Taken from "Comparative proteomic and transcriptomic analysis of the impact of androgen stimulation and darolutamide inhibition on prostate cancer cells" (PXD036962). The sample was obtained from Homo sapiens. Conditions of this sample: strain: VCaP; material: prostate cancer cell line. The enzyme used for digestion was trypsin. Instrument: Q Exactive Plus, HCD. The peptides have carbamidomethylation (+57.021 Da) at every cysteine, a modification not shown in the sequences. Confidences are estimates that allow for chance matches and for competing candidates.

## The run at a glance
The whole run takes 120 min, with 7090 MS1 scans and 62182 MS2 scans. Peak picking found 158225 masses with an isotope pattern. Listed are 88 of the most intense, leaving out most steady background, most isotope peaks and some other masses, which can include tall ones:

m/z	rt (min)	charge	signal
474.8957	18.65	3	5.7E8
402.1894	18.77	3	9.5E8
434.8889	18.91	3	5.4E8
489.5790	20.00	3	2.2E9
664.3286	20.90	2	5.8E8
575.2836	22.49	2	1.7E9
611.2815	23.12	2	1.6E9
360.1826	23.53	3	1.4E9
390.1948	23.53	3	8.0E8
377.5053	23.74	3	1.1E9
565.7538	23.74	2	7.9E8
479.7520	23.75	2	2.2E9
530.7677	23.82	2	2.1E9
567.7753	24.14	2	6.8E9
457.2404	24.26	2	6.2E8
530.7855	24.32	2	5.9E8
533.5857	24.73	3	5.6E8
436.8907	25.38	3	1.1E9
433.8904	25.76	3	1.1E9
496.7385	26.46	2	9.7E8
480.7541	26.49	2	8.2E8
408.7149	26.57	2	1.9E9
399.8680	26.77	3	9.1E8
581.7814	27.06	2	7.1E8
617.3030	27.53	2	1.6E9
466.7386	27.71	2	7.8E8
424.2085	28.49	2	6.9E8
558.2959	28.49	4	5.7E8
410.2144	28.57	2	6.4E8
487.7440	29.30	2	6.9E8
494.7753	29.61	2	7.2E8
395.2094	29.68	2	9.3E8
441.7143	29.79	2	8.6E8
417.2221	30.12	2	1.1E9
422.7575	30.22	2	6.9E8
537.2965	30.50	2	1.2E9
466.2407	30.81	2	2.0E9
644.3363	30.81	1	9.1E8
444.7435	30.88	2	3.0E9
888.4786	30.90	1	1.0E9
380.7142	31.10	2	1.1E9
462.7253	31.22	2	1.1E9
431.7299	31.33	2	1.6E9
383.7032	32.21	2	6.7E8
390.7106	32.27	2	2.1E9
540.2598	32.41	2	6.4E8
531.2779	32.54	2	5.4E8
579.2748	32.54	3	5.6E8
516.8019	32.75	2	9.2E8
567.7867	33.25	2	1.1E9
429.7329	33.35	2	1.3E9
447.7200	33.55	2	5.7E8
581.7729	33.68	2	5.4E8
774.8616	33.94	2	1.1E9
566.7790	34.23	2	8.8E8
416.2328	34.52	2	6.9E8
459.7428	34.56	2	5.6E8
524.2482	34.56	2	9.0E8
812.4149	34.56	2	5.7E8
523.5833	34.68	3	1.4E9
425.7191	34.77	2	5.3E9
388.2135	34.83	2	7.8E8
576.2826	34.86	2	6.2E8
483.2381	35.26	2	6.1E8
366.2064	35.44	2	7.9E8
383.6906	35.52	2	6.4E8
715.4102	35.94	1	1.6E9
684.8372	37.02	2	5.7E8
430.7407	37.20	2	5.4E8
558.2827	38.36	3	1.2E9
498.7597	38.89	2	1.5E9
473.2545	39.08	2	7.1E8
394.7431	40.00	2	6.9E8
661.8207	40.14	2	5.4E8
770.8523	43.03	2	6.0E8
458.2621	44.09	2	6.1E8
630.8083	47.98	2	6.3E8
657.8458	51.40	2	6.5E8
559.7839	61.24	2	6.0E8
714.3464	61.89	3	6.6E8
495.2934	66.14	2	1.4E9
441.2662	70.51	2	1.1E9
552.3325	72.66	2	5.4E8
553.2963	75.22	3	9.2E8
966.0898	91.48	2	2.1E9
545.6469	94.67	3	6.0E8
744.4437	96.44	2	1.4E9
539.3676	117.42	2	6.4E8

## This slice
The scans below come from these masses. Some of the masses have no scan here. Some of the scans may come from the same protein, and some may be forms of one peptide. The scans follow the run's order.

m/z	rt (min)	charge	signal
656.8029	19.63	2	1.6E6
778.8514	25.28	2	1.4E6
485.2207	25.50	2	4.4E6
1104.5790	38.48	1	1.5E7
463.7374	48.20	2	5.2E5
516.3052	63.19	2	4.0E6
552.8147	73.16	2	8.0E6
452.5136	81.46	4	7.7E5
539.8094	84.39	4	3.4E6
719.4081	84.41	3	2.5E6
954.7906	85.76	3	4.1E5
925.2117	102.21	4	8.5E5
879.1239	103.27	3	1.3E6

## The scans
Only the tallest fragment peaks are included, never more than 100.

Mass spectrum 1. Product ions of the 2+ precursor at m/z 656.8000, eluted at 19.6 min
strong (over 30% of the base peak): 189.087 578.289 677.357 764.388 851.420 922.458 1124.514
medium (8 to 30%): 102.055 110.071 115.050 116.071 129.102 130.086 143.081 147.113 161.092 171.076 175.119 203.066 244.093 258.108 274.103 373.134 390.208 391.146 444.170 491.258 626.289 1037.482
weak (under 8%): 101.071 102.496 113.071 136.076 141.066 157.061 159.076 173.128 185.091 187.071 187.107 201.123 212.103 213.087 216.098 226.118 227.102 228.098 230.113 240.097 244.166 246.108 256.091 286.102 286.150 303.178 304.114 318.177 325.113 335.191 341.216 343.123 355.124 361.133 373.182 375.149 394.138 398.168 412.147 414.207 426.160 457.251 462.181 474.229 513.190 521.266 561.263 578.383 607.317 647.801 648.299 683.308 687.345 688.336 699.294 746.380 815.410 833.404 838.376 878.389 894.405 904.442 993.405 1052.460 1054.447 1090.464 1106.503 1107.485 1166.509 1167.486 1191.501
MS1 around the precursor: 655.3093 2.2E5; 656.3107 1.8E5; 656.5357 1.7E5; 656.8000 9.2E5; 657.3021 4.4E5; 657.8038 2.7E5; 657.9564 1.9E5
Assignment: STSDASSVSTSQR (99%)
Protein: Zinc finger protein 808 (ZNF808, Q8N4W9)
Peaks accounted for:
101.071 imm(Q)
141.066 internal-AS-H2O
159.076 internal-AS
161.092 a2
171.076 b2-H2O
175.119 y1
187.071 internal-DA
187.107 internal-SV
189.087 b2
203.066 internal-SD
216.098 internal-SQ
228.098 internal-ASS-H2O
246.108 internal-ASS
256.091 internal-SDA-H2O
258.108 b3-H2O
274.103 internal-SDA
286.102 internal-TSD-H2O
286.150 y2-NH3
303.178 y2
304.114 internal-TSD
361.133 internal-SDAS
373.134 b4-H2O
373.182 y3-NH3
375.149 internal-TSDA
390.208 y3
391.146 b4
444.170 b5-H2O
462.181 b5
474.229 y4-NH3
491.258 y4
561.263 y5-NH3
578.289 y5
647.801 parent-H2O++
648.299 parent-H2O++ isotope
677.357 y6
746.380 y7-H2O
764.388 y7
833.404 y8-H2O
851.420 y8
904.442 y9-H2O
922.458 y9
1037.482 y10
1106.503 y11-H2O
1107.485 y11-NH3
1124.514 y11

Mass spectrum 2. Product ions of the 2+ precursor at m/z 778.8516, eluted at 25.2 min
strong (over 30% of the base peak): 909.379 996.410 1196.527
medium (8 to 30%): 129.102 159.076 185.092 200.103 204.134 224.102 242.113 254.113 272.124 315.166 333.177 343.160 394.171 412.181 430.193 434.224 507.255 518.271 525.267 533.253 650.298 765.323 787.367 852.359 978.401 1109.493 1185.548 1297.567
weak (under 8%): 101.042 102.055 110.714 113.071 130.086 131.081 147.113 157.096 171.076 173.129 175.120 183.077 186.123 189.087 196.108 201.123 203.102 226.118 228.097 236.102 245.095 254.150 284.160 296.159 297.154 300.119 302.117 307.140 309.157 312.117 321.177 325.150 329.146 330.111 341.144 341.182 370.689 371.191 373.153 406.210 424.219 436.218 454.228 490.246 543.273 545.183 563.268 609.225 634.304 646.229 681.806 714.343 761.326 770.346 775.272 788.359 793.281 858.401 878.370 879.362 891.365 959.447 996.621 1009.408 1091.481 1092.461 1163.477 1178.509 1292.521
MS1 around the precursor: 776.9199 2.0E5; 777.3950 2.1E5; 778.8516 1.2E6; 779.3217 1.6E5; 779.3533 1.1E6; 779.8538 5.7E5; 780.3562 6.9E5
Assignment: ASTTSLSGSDSETEGK (99%)
Protein: Cap-specific mRNA (nucleoside-2'-O-)-methyltransferase 1 (CMTR1, Q8N1G2)
Peaks accounted for:
102.055 imm(E)
129.102 y1-H2O
130.086 y1-NH3
131.081 a2
147.113 y1
159.076 b2
171.076 internal-ST-H2O
173.129 internal-SL-CO
185.092 internal-TT-H2O
186.123 y2-H2O
189.087 internal-ST
201.123 internal-SL
203.102 internal-TT
204.134 y2
242.113 b3-H2O
315.166 y3-H2O
333.177 y3
343.160 b4-H2O
430.193 b5-H2O
434.224 y4
543.273 b6-H2O
563.268 y5
650.298 y6
765.323 y7
852.359 y8
891.365 y9-H2O
909.379 y9
978.401 y10-H2O
996.410 y10
1091.481 y11-H2O
1092.461 y11-NH3
1109.493 y11
1178.509 y12-H2O
1196.527 y12
1297.567 y13
Probably mixed in: M[+15.9949]PGAPETAPGDGAGASR, charge 2, m/z 779.35; its peaks: y1 175.120, b2 245.095, b3 302.117, b4 373.153, y6 518.271, y9 787.367, y10 858.401, y11 959.447, y13 1185.548

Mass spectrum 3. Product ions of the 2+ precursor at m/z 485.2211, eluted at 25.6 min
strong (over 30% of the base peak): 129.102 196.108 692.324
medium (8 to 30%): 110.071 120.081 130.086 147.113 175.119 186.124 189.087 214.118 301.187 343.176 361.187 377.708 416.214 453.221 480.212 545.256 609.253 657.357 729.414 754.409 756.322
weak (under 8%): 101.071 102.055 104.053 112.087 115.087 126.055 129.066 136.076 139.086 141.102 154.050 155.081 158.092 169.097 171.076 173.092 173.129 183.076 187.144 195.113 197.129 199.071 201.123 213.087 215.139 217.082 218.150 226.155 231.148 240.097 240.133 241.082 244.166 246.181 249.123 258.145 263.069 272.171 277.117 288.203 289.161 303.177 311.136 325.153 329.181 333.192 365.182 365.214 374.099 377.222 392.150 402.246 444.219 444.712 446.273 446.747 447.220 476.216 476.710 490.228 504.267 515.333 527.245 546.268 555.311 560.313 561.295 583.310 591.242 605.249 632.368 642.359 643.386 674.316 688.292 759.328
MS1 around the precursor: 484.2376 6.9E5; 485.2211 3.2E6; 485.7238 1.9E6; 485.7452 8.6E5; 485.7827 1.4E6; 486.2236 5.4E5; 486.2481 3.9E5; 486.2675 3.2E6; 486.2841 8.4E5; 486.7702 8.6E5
Assignment: [+27.9949]-GKFEDM[+15.9949]AK (85%) / another sequence or form (15%)
Protein: High mobility group protein B1 (HMGB1, P09429) (or a close relative)
Peaks accounted for:
102.055 imm(E)
104.053 imm(M)
120.081 imm(F)
129.102 y1-H2O
130.086 y1-NH3
147.113 y1
186.124 a2
196.108 b2-H2O
201.123 y2-NH3
214.118 b2
218.150 y2
301.187 y3-CH4SO
333.192 a3
343.176 b3-H2O
361.187 b3
365.182 y3
416.214 y4-CH4SO
453.221 parent-CH4SO++
476.216 parent-H2O++
476.710 parent-NH3++
480.212 y4
490.228 b4
545.256 y5-CH4SO
591.242 y5-H2O
609.253 y5
688.292 b6-CH4SO
692.324 y6-CH4SO
756.322 y6
759.328 b7-CH4SO

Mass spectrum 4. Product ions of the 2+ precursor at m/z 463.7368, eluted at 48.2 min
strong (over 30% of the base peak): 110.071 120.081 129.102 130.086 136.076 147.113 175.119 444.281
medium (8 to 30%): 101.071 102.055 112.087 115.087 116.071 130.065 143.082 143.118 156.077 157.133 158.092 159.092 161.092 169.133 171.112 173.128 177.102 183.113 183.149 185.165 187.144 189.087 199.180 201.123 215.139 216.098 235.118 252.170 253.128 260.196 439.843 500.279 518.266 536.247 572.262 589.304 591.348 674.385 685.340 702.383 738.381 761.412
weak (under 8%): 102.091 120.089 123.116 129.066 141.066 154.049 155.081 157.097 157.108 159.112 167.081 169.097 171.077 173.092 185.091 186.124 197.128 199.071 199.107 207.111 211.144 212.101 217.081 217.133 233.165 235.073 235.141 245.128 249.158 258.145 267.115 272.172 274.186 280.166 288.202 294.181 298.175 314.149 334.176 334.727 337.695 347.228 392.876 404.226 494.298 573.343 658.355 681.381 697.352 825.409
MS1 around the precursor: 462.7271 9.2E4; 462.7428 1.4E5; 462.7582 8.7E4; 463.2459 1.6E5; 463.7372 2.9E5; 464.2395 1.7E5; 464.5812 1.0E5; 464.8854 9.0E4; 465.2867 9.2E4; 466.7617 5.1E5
Assignment: TSM[+15.9949]FPSLK (99%)
Protein: Tubulin-specific chaperone E (TBCE, Q15813)
Peaks accounted for:
120.081 imm(F)
129.102 y1-H2O
130.086 y1-NH3
147.113 y1
161.092 a2
171.077 b2-H2O
189.087 b2
260.196 y2
280.166 internal-PSL-H2O
298.175 internal-PSL
347.228 y3
444.281 y4
573.343 y5-H2O
591.348 y5
674.385 y6-CH4SO
738.381 y6
761.412 y7-CH4SO
825.409 y7

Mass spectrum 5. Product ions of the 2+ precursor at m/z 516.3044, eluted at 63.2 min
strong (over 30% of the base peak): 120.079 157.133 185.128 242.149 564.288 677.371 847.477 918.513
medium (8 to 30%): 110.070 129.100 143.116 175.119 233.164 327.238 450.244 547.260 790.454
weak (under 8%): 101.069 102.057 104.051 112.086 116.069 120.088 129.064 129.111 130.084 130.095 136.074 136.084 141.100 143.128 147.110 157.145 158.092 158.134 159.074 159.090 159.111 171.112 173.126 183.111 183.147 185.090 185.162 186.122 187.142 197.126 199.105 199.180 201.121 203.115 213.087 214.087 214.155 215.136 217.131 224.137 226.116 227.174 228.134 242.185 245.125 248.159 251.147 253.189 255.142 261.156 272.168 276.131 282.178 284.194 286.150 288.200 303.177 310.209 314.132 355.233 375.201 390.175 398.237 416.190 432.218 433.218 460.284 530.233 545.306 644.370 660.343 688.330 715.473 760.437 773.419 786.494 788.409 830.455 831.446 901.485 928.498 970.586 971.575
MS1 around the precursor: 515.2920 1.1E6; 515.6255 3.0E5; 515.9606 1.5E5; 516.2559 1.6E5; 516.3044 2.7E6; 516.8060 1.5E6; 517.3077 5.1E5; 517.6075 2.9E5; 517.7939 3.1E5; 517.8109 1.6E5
Assignment: LAGIINFQR (90%)
Peaks accounted for:
101.069 imm(Q)
112.086 imm(R-NH3)
120.079 imm(F)
129.064 internal-AG
157.133 a2
158.092 y1-NH3
171.112 internal-GI
175.119 y1
185.128 b2
199.180 internal-II-CO
214.155 a3
224.137 b3-H2O
227.174 internal-II
228.134 internal-IN
242.149 b3
284.194 internal-GII
286.150 y2-NH3
303.177 y2
327.238 a4
355.233 b4
375.201 internal-INF
390.175 internal-NFQ
398.237 internal-GIIN
433.218 y3-NH3
450.244 y3
547.260 y4-NH3
564.288 y4
660.343 y5-NH3
677.371 y5
790.454 y6
830.455 y7-NH3
847.477 y7
901.485 y8-NH3
918.513 y8

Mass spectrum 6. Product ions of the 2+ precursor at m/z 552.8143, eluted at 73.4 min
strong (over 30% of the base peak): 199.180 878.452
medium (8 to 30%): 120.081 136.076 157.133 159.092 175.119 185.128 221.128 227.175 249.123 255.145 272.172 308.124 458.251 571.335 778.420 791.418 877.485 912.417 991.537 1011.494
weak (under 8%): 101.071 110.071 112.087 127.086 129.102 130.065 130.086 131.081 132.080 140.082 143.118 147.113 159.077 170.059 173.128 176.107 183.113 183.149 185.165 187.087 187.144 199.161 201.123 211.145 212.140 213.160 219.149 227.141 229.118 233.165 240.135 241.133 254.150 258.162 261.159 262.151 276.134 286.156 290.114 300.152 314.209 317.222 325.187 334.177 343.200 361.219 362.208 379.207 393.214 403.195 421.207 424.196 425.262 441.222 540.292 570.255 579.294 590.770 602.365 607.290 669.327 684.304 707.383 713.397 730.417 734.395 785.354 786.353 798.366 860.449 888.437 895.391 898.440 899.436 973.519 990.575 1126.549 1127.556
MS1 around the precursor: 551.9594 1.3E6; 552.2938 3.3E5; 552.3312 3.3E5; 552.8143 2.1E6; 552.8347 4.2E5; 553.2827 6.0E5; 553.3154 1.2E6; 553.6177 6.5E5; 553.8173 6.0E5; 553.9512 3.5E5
Assignment: LLSGYLWPR (99%)
Protein: ATP-binding cassette sub-family B member 6 (ABCB6, Q9NP58)
Peaks accounted for:
112.087 imm(R-NH3)
136.076 imm(Y)
159.092 imm(W)
173.128 internal-LS-CO
175.119 y1
183.113 internal-LS-H2O
199.180 a2
201.123 internal-LS
227.175 b2
255.145 y2-NH3
272.172 y2
290.114 internal-SGY-H2O
308.124 internal-SGY
314.209 b3
334.177 internal-GYL
421.207 internal-LSGY
441.222 y3-NH3
458.251 y3
571.335 y4
734.395 y5
791.418 y6
860.449 y7-H2O
878.452 y7
973.519 y8-H2O
991.537 y8
Probably mixed in: TFLVWVNEEDHLR, charge 3, m/z 553.28; its peaks: b2 249.123, b3 362.208, y3 425.262, y4 540.292, y5 669.327, y7 912.417

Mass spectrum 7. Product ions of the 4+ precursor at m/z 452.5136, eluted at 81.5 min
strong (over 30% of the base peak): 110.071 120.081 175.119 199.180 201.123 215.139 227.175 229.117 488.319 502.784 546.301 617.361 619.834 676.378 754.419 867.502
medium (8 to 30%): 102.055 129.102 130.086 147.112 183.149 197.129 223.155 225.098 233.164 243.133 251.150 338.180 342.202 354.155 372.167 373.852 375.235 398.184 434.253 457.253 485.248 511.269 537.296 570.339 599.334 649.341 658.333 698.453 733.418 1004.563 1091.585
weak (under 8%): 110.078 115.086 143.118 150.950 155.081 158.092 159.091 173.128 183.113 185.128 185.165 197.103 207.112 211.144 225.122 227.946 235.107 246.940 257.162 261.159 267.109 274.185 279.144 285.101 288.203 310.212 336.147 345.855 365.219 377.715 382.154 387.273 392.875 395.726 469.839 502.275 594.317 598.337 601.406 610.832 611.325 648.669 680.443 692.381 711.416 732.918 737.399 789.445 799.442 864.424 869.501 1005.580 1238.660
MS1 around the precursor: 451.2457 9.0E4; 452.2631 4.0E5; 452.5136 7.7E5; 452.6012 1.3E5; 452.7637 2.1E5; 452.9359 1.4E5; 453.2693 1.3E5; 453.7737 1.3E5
Assignment: VELLIFSHLHELSLR at M+1 (99%)
Protein: ATP-binding cassette sub-family B member 6 (ABCB6, Q9NP58)
Peaks accounted for:
102.055 imm(E)
110.071 imm(H)
120.081 imm(F)
158.092 y1-NH3
175.119 y1
197.103 internal-SH-CO
199.180 internal-LL-CO
201.123 a2
207.112 internal-FS-CO
215.139 internal-EL-CO
223.155 internal-HL-CO
225.098 internal-SH
225.122 internal-EL-H2O
227.175 internal-LL
229.117 b2
233.164 internal-IF-CO
235.107 internal-FS
243.133 internal-EL
251.150 internal-HL
261.159 internal-IF
267.109 internal-HE
288.203 y2
338.180 internal-SHL
342.202 b3
354.155 internal-FSH-H2O
372.167 internal-FSH
375.235 y3
377.715 y6++
434.253 y7++
485.248 internal-IFSH
488.319 y4
502.784 y8++
537.296 y9-H2O++
546.301 y9++
610.832 y10-H2O++
611.325 y10-NH3++
617.361 y5
619.834 y10++
676.378 y11++
732.918 y12++
733.418 y12++ isotope
737.399 y6-NH3
754.419 y6
867.502 y7
1004.563 y8
1091.585 y9
1238.660 y10

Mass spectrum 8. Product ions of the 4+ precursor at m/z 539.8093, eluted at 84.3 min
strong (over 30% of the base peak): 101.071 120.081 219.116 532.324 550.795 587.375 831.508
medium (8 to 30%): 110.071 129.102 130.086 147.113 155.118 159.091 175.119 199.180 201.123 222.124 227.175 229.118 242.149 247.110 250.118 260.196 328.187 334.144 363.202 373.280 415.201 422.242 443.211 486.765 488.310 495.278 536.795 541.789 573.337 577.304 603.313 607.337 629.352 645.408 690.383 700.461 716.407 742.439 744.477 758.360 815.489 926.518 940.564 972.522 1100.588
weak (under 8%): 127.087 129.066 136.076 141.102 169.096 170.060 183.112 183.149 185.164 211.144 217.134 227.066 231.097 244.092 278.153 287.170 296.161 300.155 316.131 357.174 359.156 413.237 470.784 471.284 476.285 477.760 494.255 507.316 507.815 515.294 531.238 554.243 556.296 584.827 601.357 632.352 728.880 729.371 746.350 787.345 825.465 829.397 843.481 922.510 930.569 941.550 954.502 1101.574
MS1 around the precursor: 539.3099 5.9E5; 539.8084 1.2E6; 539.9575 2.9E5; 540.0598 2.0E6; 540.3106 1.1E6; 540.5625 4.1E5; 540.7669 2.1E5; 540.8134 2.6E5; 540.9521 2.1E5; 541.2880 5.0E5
Assignment: LLQHHITEQLQDIVDILK (99%)
Protein: Protein phosphatase 1H (PPM1H, Q9ULR3)
Peaks accounted for:
101.071 imm(Q)
110.071 imm(H)
129.102 y1-H2O
130.086 y1-NH3
147.113 y1
199.180 a2
227.175 b2
260.196 y2
328.187 internal-DIV
357.174 internal-LQD
359.156 internal-TEQ
363.202 b6-NH3++
373.280 y3
413.237 b7-H2O++
422.242 b7++
443.211 internal-DIVD
471.284 y4-NH3
477.760 b8-H2O++
486.765 b8++
488.310 y4
541.789 b9-H2O++
550.795 b9++
587.375 y5
601.357 a5
607.337 b10++
629.352 b5
700.461 y6
728.880 b12++
742.439 b6
815.489 y7
825.465 b7-H2O
843.481 b7
926.518 y8-NH3
954.502 b8-H2O
972.522 b8
1100.588 b9

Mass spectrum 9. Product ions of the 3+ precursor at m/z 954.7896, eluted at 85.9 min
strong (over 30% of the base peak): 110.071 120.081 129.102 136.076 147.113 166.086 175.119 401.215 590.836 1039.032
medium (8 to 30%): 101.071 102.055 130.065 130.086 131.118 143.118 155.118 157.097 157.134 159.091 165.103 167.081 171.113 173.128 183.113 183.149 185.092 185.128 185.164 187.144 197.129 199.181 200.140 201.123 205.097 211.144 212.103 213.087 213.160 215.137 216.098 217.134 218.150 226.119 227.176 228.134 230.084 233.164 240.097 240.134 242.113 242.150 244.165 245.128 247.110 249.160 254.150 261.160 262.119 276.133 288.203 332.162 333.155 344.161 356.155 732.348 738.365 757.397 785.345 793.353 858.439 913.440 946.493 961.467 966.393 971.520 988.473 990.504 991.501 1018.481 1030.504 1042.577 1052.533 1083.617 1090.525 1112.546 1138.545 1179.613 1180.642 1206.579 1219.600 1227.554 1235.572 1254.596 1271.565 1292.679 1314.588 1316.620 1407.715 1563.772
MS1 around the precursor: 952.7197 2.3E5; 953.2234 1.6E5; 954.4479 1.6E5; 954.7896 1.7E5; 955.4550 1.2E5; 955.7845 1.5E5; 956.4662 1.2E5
Assignment: VM[+15.9949]GGYDFPGSNSNIDLHALTGWIPER (90%)
Protein: Calpain-7 (CAPN7, Q9Y6W3)
Peaks accounted for:
102.055 imm(E)
110.071 imm(H)
120.081 imm(F)
136.076 imm(Y)
159.091 imm(W)
175.119 y1
183.113 b2-CH4SO
240.134 b3-CH4SO
242.113 internal-PGS
247.110 b2
276.133 a3
356.155 internal-PGSN
401.215 y3
757.397 y6
858.439 y7
971.520 y8
990.504 y18++
1030.504 y19-NH3++
1039.032 y19++
1042.577 y9
1112.546 y20++
1179.613 y10
1271.565 b24-NH3++
1407.715 y12

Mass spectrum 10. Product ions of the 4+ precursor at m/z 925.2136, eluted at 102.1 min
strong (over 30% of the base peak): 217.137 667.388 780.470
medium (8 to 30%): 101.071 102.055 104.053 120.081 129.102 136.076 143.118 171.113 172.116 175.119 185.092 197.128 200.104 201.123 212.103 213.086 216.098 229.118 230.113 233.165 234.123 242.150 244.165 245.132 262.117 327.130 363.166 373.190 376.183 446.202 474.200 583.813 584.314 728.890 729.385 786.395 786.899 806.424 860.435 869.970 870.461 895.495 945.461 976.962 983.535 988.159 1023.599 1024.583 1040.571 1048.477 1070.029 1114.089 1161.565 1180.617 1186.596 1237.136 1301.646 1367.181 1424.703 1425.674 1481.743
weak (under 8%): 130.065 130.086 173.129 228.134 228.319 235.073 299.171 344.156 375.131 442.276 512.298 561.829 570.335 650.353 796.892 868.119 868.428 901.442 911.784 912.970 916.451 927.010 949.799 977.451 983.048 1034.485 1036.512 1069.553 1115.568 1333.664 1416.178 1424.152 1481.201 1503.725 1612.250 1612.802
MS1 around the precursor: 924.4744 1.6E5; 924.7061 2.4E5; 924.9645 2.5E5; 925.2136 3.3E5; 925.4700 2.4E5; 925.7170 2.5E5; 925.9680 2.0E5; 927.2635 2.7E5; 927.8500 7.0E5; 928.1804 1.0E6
Assignment: MIQTNFIDMEN[+0.9840]MFDLLKEETEVKDLPGAGPLR at M+2 (75%) / MIQTNFIDMENMFDLLKEETEVKDLPGAGPLR at M+3 (10%)
A deamidated peptide is hard to tell from a heavier isotope of the unmodified one.
Protein: ATP-binding cassette sub-family B member 6 (ABCB6, Q9NP58)
Peaks accounted for, assuming the first:
101.071 imm(Q)
102.055 imm(E)
104.053 imm(M)
120.081 imm(F)
175.119 y1
201.123 internal-ID-CO
212.103 internal-QT-H2O
216.098 internal-TN
217.137 a2
229.118 internal-ID
230.113 internal-QT
234.123 internal-NF-CO
242.150 internal-IQ
245.132 b2
262.117 internal-NF
344.156 internal-QTN
363.166 internal-TNF
373.190 b3
442.276 y4
512.298 y10++
561.829 y11++
570.335 y6
650.353 y7-NH3
667.388 y7
780.470 y8
868.119 y23+++
869.970 y16++
895.495 y9
911.784 y24+++
945.461 b8-H2O
983.048 y18++
1023.599 y10
1034.485 b17-H2O++
1040.571 y19++
1114.089 y20++
1237.136 y22++
1301.646 y23++
1367.181 y24++
1416.178 y25-NH3++
1424.703 y25++

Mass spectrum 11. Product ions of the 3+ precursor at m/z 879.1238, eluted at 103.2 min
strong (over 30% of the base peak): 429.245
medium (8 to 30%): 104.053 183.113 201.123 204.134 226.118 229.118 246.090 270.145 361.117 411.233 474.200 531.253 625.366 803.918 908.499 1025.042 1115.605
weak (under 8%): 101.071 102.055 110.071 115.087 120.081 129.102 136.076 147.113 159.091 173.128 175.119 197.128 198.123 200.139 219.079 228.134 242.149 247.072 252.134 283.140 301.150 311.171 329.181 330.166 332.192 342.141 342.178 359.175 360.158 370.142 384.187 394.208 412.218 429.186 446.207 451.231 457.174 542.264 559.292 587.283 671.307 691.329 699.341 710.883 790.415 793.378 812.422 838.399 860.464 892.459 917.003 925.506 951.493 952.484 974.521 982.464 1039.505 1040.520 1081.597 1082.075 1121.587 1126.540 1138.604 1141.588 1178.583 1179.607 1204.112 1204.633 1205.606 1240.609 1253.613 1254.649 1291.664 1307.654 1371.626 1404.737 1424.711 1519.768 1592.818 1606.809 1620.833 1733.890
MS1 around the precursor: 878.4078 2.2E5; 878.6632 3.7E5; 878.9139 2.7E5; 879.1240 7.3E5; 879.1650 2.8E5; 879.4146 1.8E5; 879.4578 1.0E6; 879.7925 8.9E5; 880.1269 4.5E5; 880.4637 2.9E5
Assignment: IDMNLTDLLGELQRDPWPVPQGK (99%)
Protein: Protein transport protein Sec23A (SEC23A, Q15436)
Peaks accounted for:
101.071 imm(Q)
102.055 imm(E)
104.053 imm(M)
129.102 y1-H2O
147.113 y1
159.091 imm(W)
197.128 internal-PV
198.123 internal-PQ-CO
200.139 internal-NL-CO
201.123 a2
204.134 y2
219.079 internal-DM-CO
226.118 internal-PQ
228.134 internal-NL
229.118 b2
242.149 internal-LQ
246.090 internal-MN
247.072 internal-DM
283.140 internal-PQG
311.171 internal-NLT-H2O
329.181 internal-NLT
330.166 internal-LTD
332.192 y3
359.175 internal-MNL
360.158 b3
361.117 internal-DMN
411.233 y4-H2O
412.218 y4-NH3
429.245 y4
446.207 a4
457.174 b4-NH3
474.200 b4
559.292 a5
587.283 b5
625.366 y6
671.307 b6-NH3
710.883 y12++
803.918 y14++
860.464 y15++
908.499 y8
917.003 y16++
974.521 y17++
1025.042 y18++
1138.604 y20++
1204.112 y21++

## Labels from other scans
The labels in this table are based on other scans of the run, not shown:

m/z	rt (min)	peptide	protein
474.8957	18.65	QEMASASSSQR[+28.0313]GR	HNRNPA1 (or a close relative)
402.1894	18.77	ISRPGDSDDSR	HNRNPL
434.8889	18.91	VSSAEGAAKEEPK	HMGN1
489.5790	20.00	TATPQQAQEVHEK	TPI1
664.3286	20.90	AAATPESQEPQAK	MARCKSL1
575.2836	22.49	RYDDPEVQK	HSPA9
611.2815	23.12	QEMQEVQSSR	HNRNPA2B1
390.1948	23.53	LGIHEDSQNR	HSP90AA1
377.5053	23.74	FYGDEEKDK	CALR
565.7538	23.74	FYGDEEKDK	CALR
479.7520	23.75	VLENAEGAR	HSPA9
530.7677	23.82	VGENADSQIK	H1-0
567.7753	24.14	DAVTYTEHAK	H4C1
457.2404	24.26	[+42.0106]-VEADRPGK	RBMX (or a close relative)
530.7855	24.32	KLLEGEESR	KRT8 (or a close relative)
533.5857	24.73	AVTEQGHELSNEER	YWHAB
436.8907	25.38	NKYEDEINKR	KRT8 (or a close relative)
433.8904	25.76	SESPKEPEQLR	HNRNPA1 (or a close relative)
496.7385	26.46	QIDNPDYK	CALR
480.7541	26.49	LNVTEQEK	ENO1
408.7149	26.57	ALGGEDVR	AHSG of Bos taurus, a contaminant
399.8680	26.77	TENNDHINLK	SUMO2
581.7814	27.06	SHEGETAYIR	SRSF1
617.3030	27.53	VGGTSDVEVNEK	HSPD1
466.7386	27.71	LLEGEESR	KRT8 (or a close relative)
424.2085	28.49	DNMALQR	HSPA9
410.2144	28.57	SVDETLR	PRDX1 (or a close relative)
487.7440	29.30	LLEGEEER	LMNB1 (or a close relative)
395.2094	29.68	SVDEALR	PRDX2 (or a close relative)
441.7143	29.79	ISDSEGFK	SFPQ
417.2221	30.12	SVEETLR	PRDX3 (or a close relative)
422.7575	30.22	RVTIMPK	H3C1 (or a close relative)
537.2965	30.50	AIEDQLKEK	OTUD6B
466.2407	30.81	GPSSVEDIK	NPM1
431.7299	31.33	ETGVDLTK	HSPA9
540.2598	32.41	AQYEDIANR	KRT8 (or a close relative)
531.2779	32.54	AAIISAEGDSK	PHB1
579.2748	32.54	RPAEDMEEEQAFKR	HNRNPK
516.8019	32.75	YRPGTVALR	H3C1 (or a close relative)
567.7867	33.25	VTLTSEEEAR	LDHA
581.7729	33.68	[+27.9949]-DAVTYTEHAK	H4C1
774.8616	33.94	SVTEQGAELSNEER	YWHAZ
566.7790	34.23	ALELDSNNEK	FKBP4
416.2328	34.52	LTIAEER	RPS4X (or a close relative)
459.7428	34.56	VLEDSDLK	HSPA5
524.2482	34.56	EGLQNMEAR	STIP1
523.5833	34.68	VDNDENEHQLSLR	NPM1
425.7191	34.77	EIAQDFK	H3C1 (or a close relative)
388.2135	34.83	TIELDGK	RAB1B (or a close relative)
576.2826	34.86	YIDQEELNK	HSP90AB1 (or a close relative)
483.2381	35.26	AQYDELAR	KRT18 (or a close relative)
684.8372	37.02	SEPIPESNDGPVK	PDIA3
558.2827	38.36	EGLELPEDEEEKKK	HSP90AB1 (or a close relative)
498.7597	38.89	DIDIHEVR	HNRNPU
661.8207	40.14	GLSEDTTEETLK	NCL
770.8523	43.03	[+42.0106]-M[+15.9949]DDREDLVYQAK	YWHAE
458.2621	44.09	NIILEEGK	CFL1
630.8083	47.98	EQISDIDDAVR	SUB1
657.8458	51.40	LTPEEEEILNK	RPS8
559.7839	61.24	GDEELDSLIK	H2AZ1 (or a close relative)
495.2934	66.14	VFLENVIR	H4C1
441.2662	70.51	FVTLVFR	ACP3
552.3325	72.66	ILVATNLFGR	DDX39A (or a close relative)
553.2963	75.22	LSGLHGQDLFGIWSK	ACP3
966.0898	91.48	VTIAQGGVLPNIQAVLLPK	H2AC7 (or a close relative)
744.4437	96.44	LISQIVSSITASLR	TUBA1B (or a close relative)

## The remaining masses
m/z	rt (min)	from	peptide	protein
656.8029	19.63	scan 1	STSDASSVSTSQR	ZNF808
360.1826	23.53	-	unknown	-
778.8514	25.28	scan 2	ASTTSLSGSDSETEGK	CMTR1
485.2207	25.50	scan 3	[+27.9949]-GKFEDM[+15.9949]AK	HMGB1 (or a close relative)
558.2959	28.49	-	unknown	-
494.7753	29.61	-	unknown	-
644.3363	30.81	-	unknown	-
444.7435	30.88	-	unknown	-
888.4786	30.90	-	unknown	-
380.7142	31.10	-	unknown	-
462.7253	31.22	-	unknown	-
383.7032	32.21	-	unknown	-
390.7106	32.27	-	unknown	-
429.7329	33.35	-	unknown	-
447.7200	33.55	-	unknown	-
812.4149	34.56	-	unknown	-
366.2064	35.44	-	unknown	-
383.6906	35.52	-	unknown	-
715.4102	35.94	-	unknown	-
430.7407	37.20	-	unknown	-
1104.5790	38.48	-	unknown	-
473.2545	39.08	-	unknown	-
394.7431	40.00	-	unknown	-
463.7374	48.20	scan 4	TSM[+15.9949]FPSLK	TBCE
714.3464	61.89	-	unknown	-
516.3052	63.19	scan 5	LAGIINFQR	-
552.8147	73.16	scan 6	LLSGYLWPR	ABCB6
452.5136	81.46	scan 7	VELLIFSHLHELSLR at M+1	ABCB6
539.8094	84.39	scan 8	LLQHHITEQLQDIVDILK	PPM1H
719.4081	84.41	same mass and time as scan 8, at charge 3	LLQHHITEQLQDIVDILK	PPM1H
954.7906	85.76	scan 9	VM[+15.9949]GGYDFPGSNSNIDLHALTGWIPER	CAPN7
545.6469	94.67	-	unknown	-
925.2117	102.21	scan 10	MIQTNFIDMEN[+0.9840]MFDLLKEETEVKDLPGAGPLR at M+2 (uncertain)	ABCB6
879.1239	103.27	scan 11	IDMNLTDLLGELQRDPWPVPQGK	SEC23A
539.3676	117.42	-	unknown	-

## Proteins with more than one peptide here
- Scans 6, 7 and 10: 3 peptides of ATP-binding cassette sub-family B member 6 (ABCB6, Q9NP58). These scans cover residues 248-256, 345-359 and 553-584 of its 842 residues.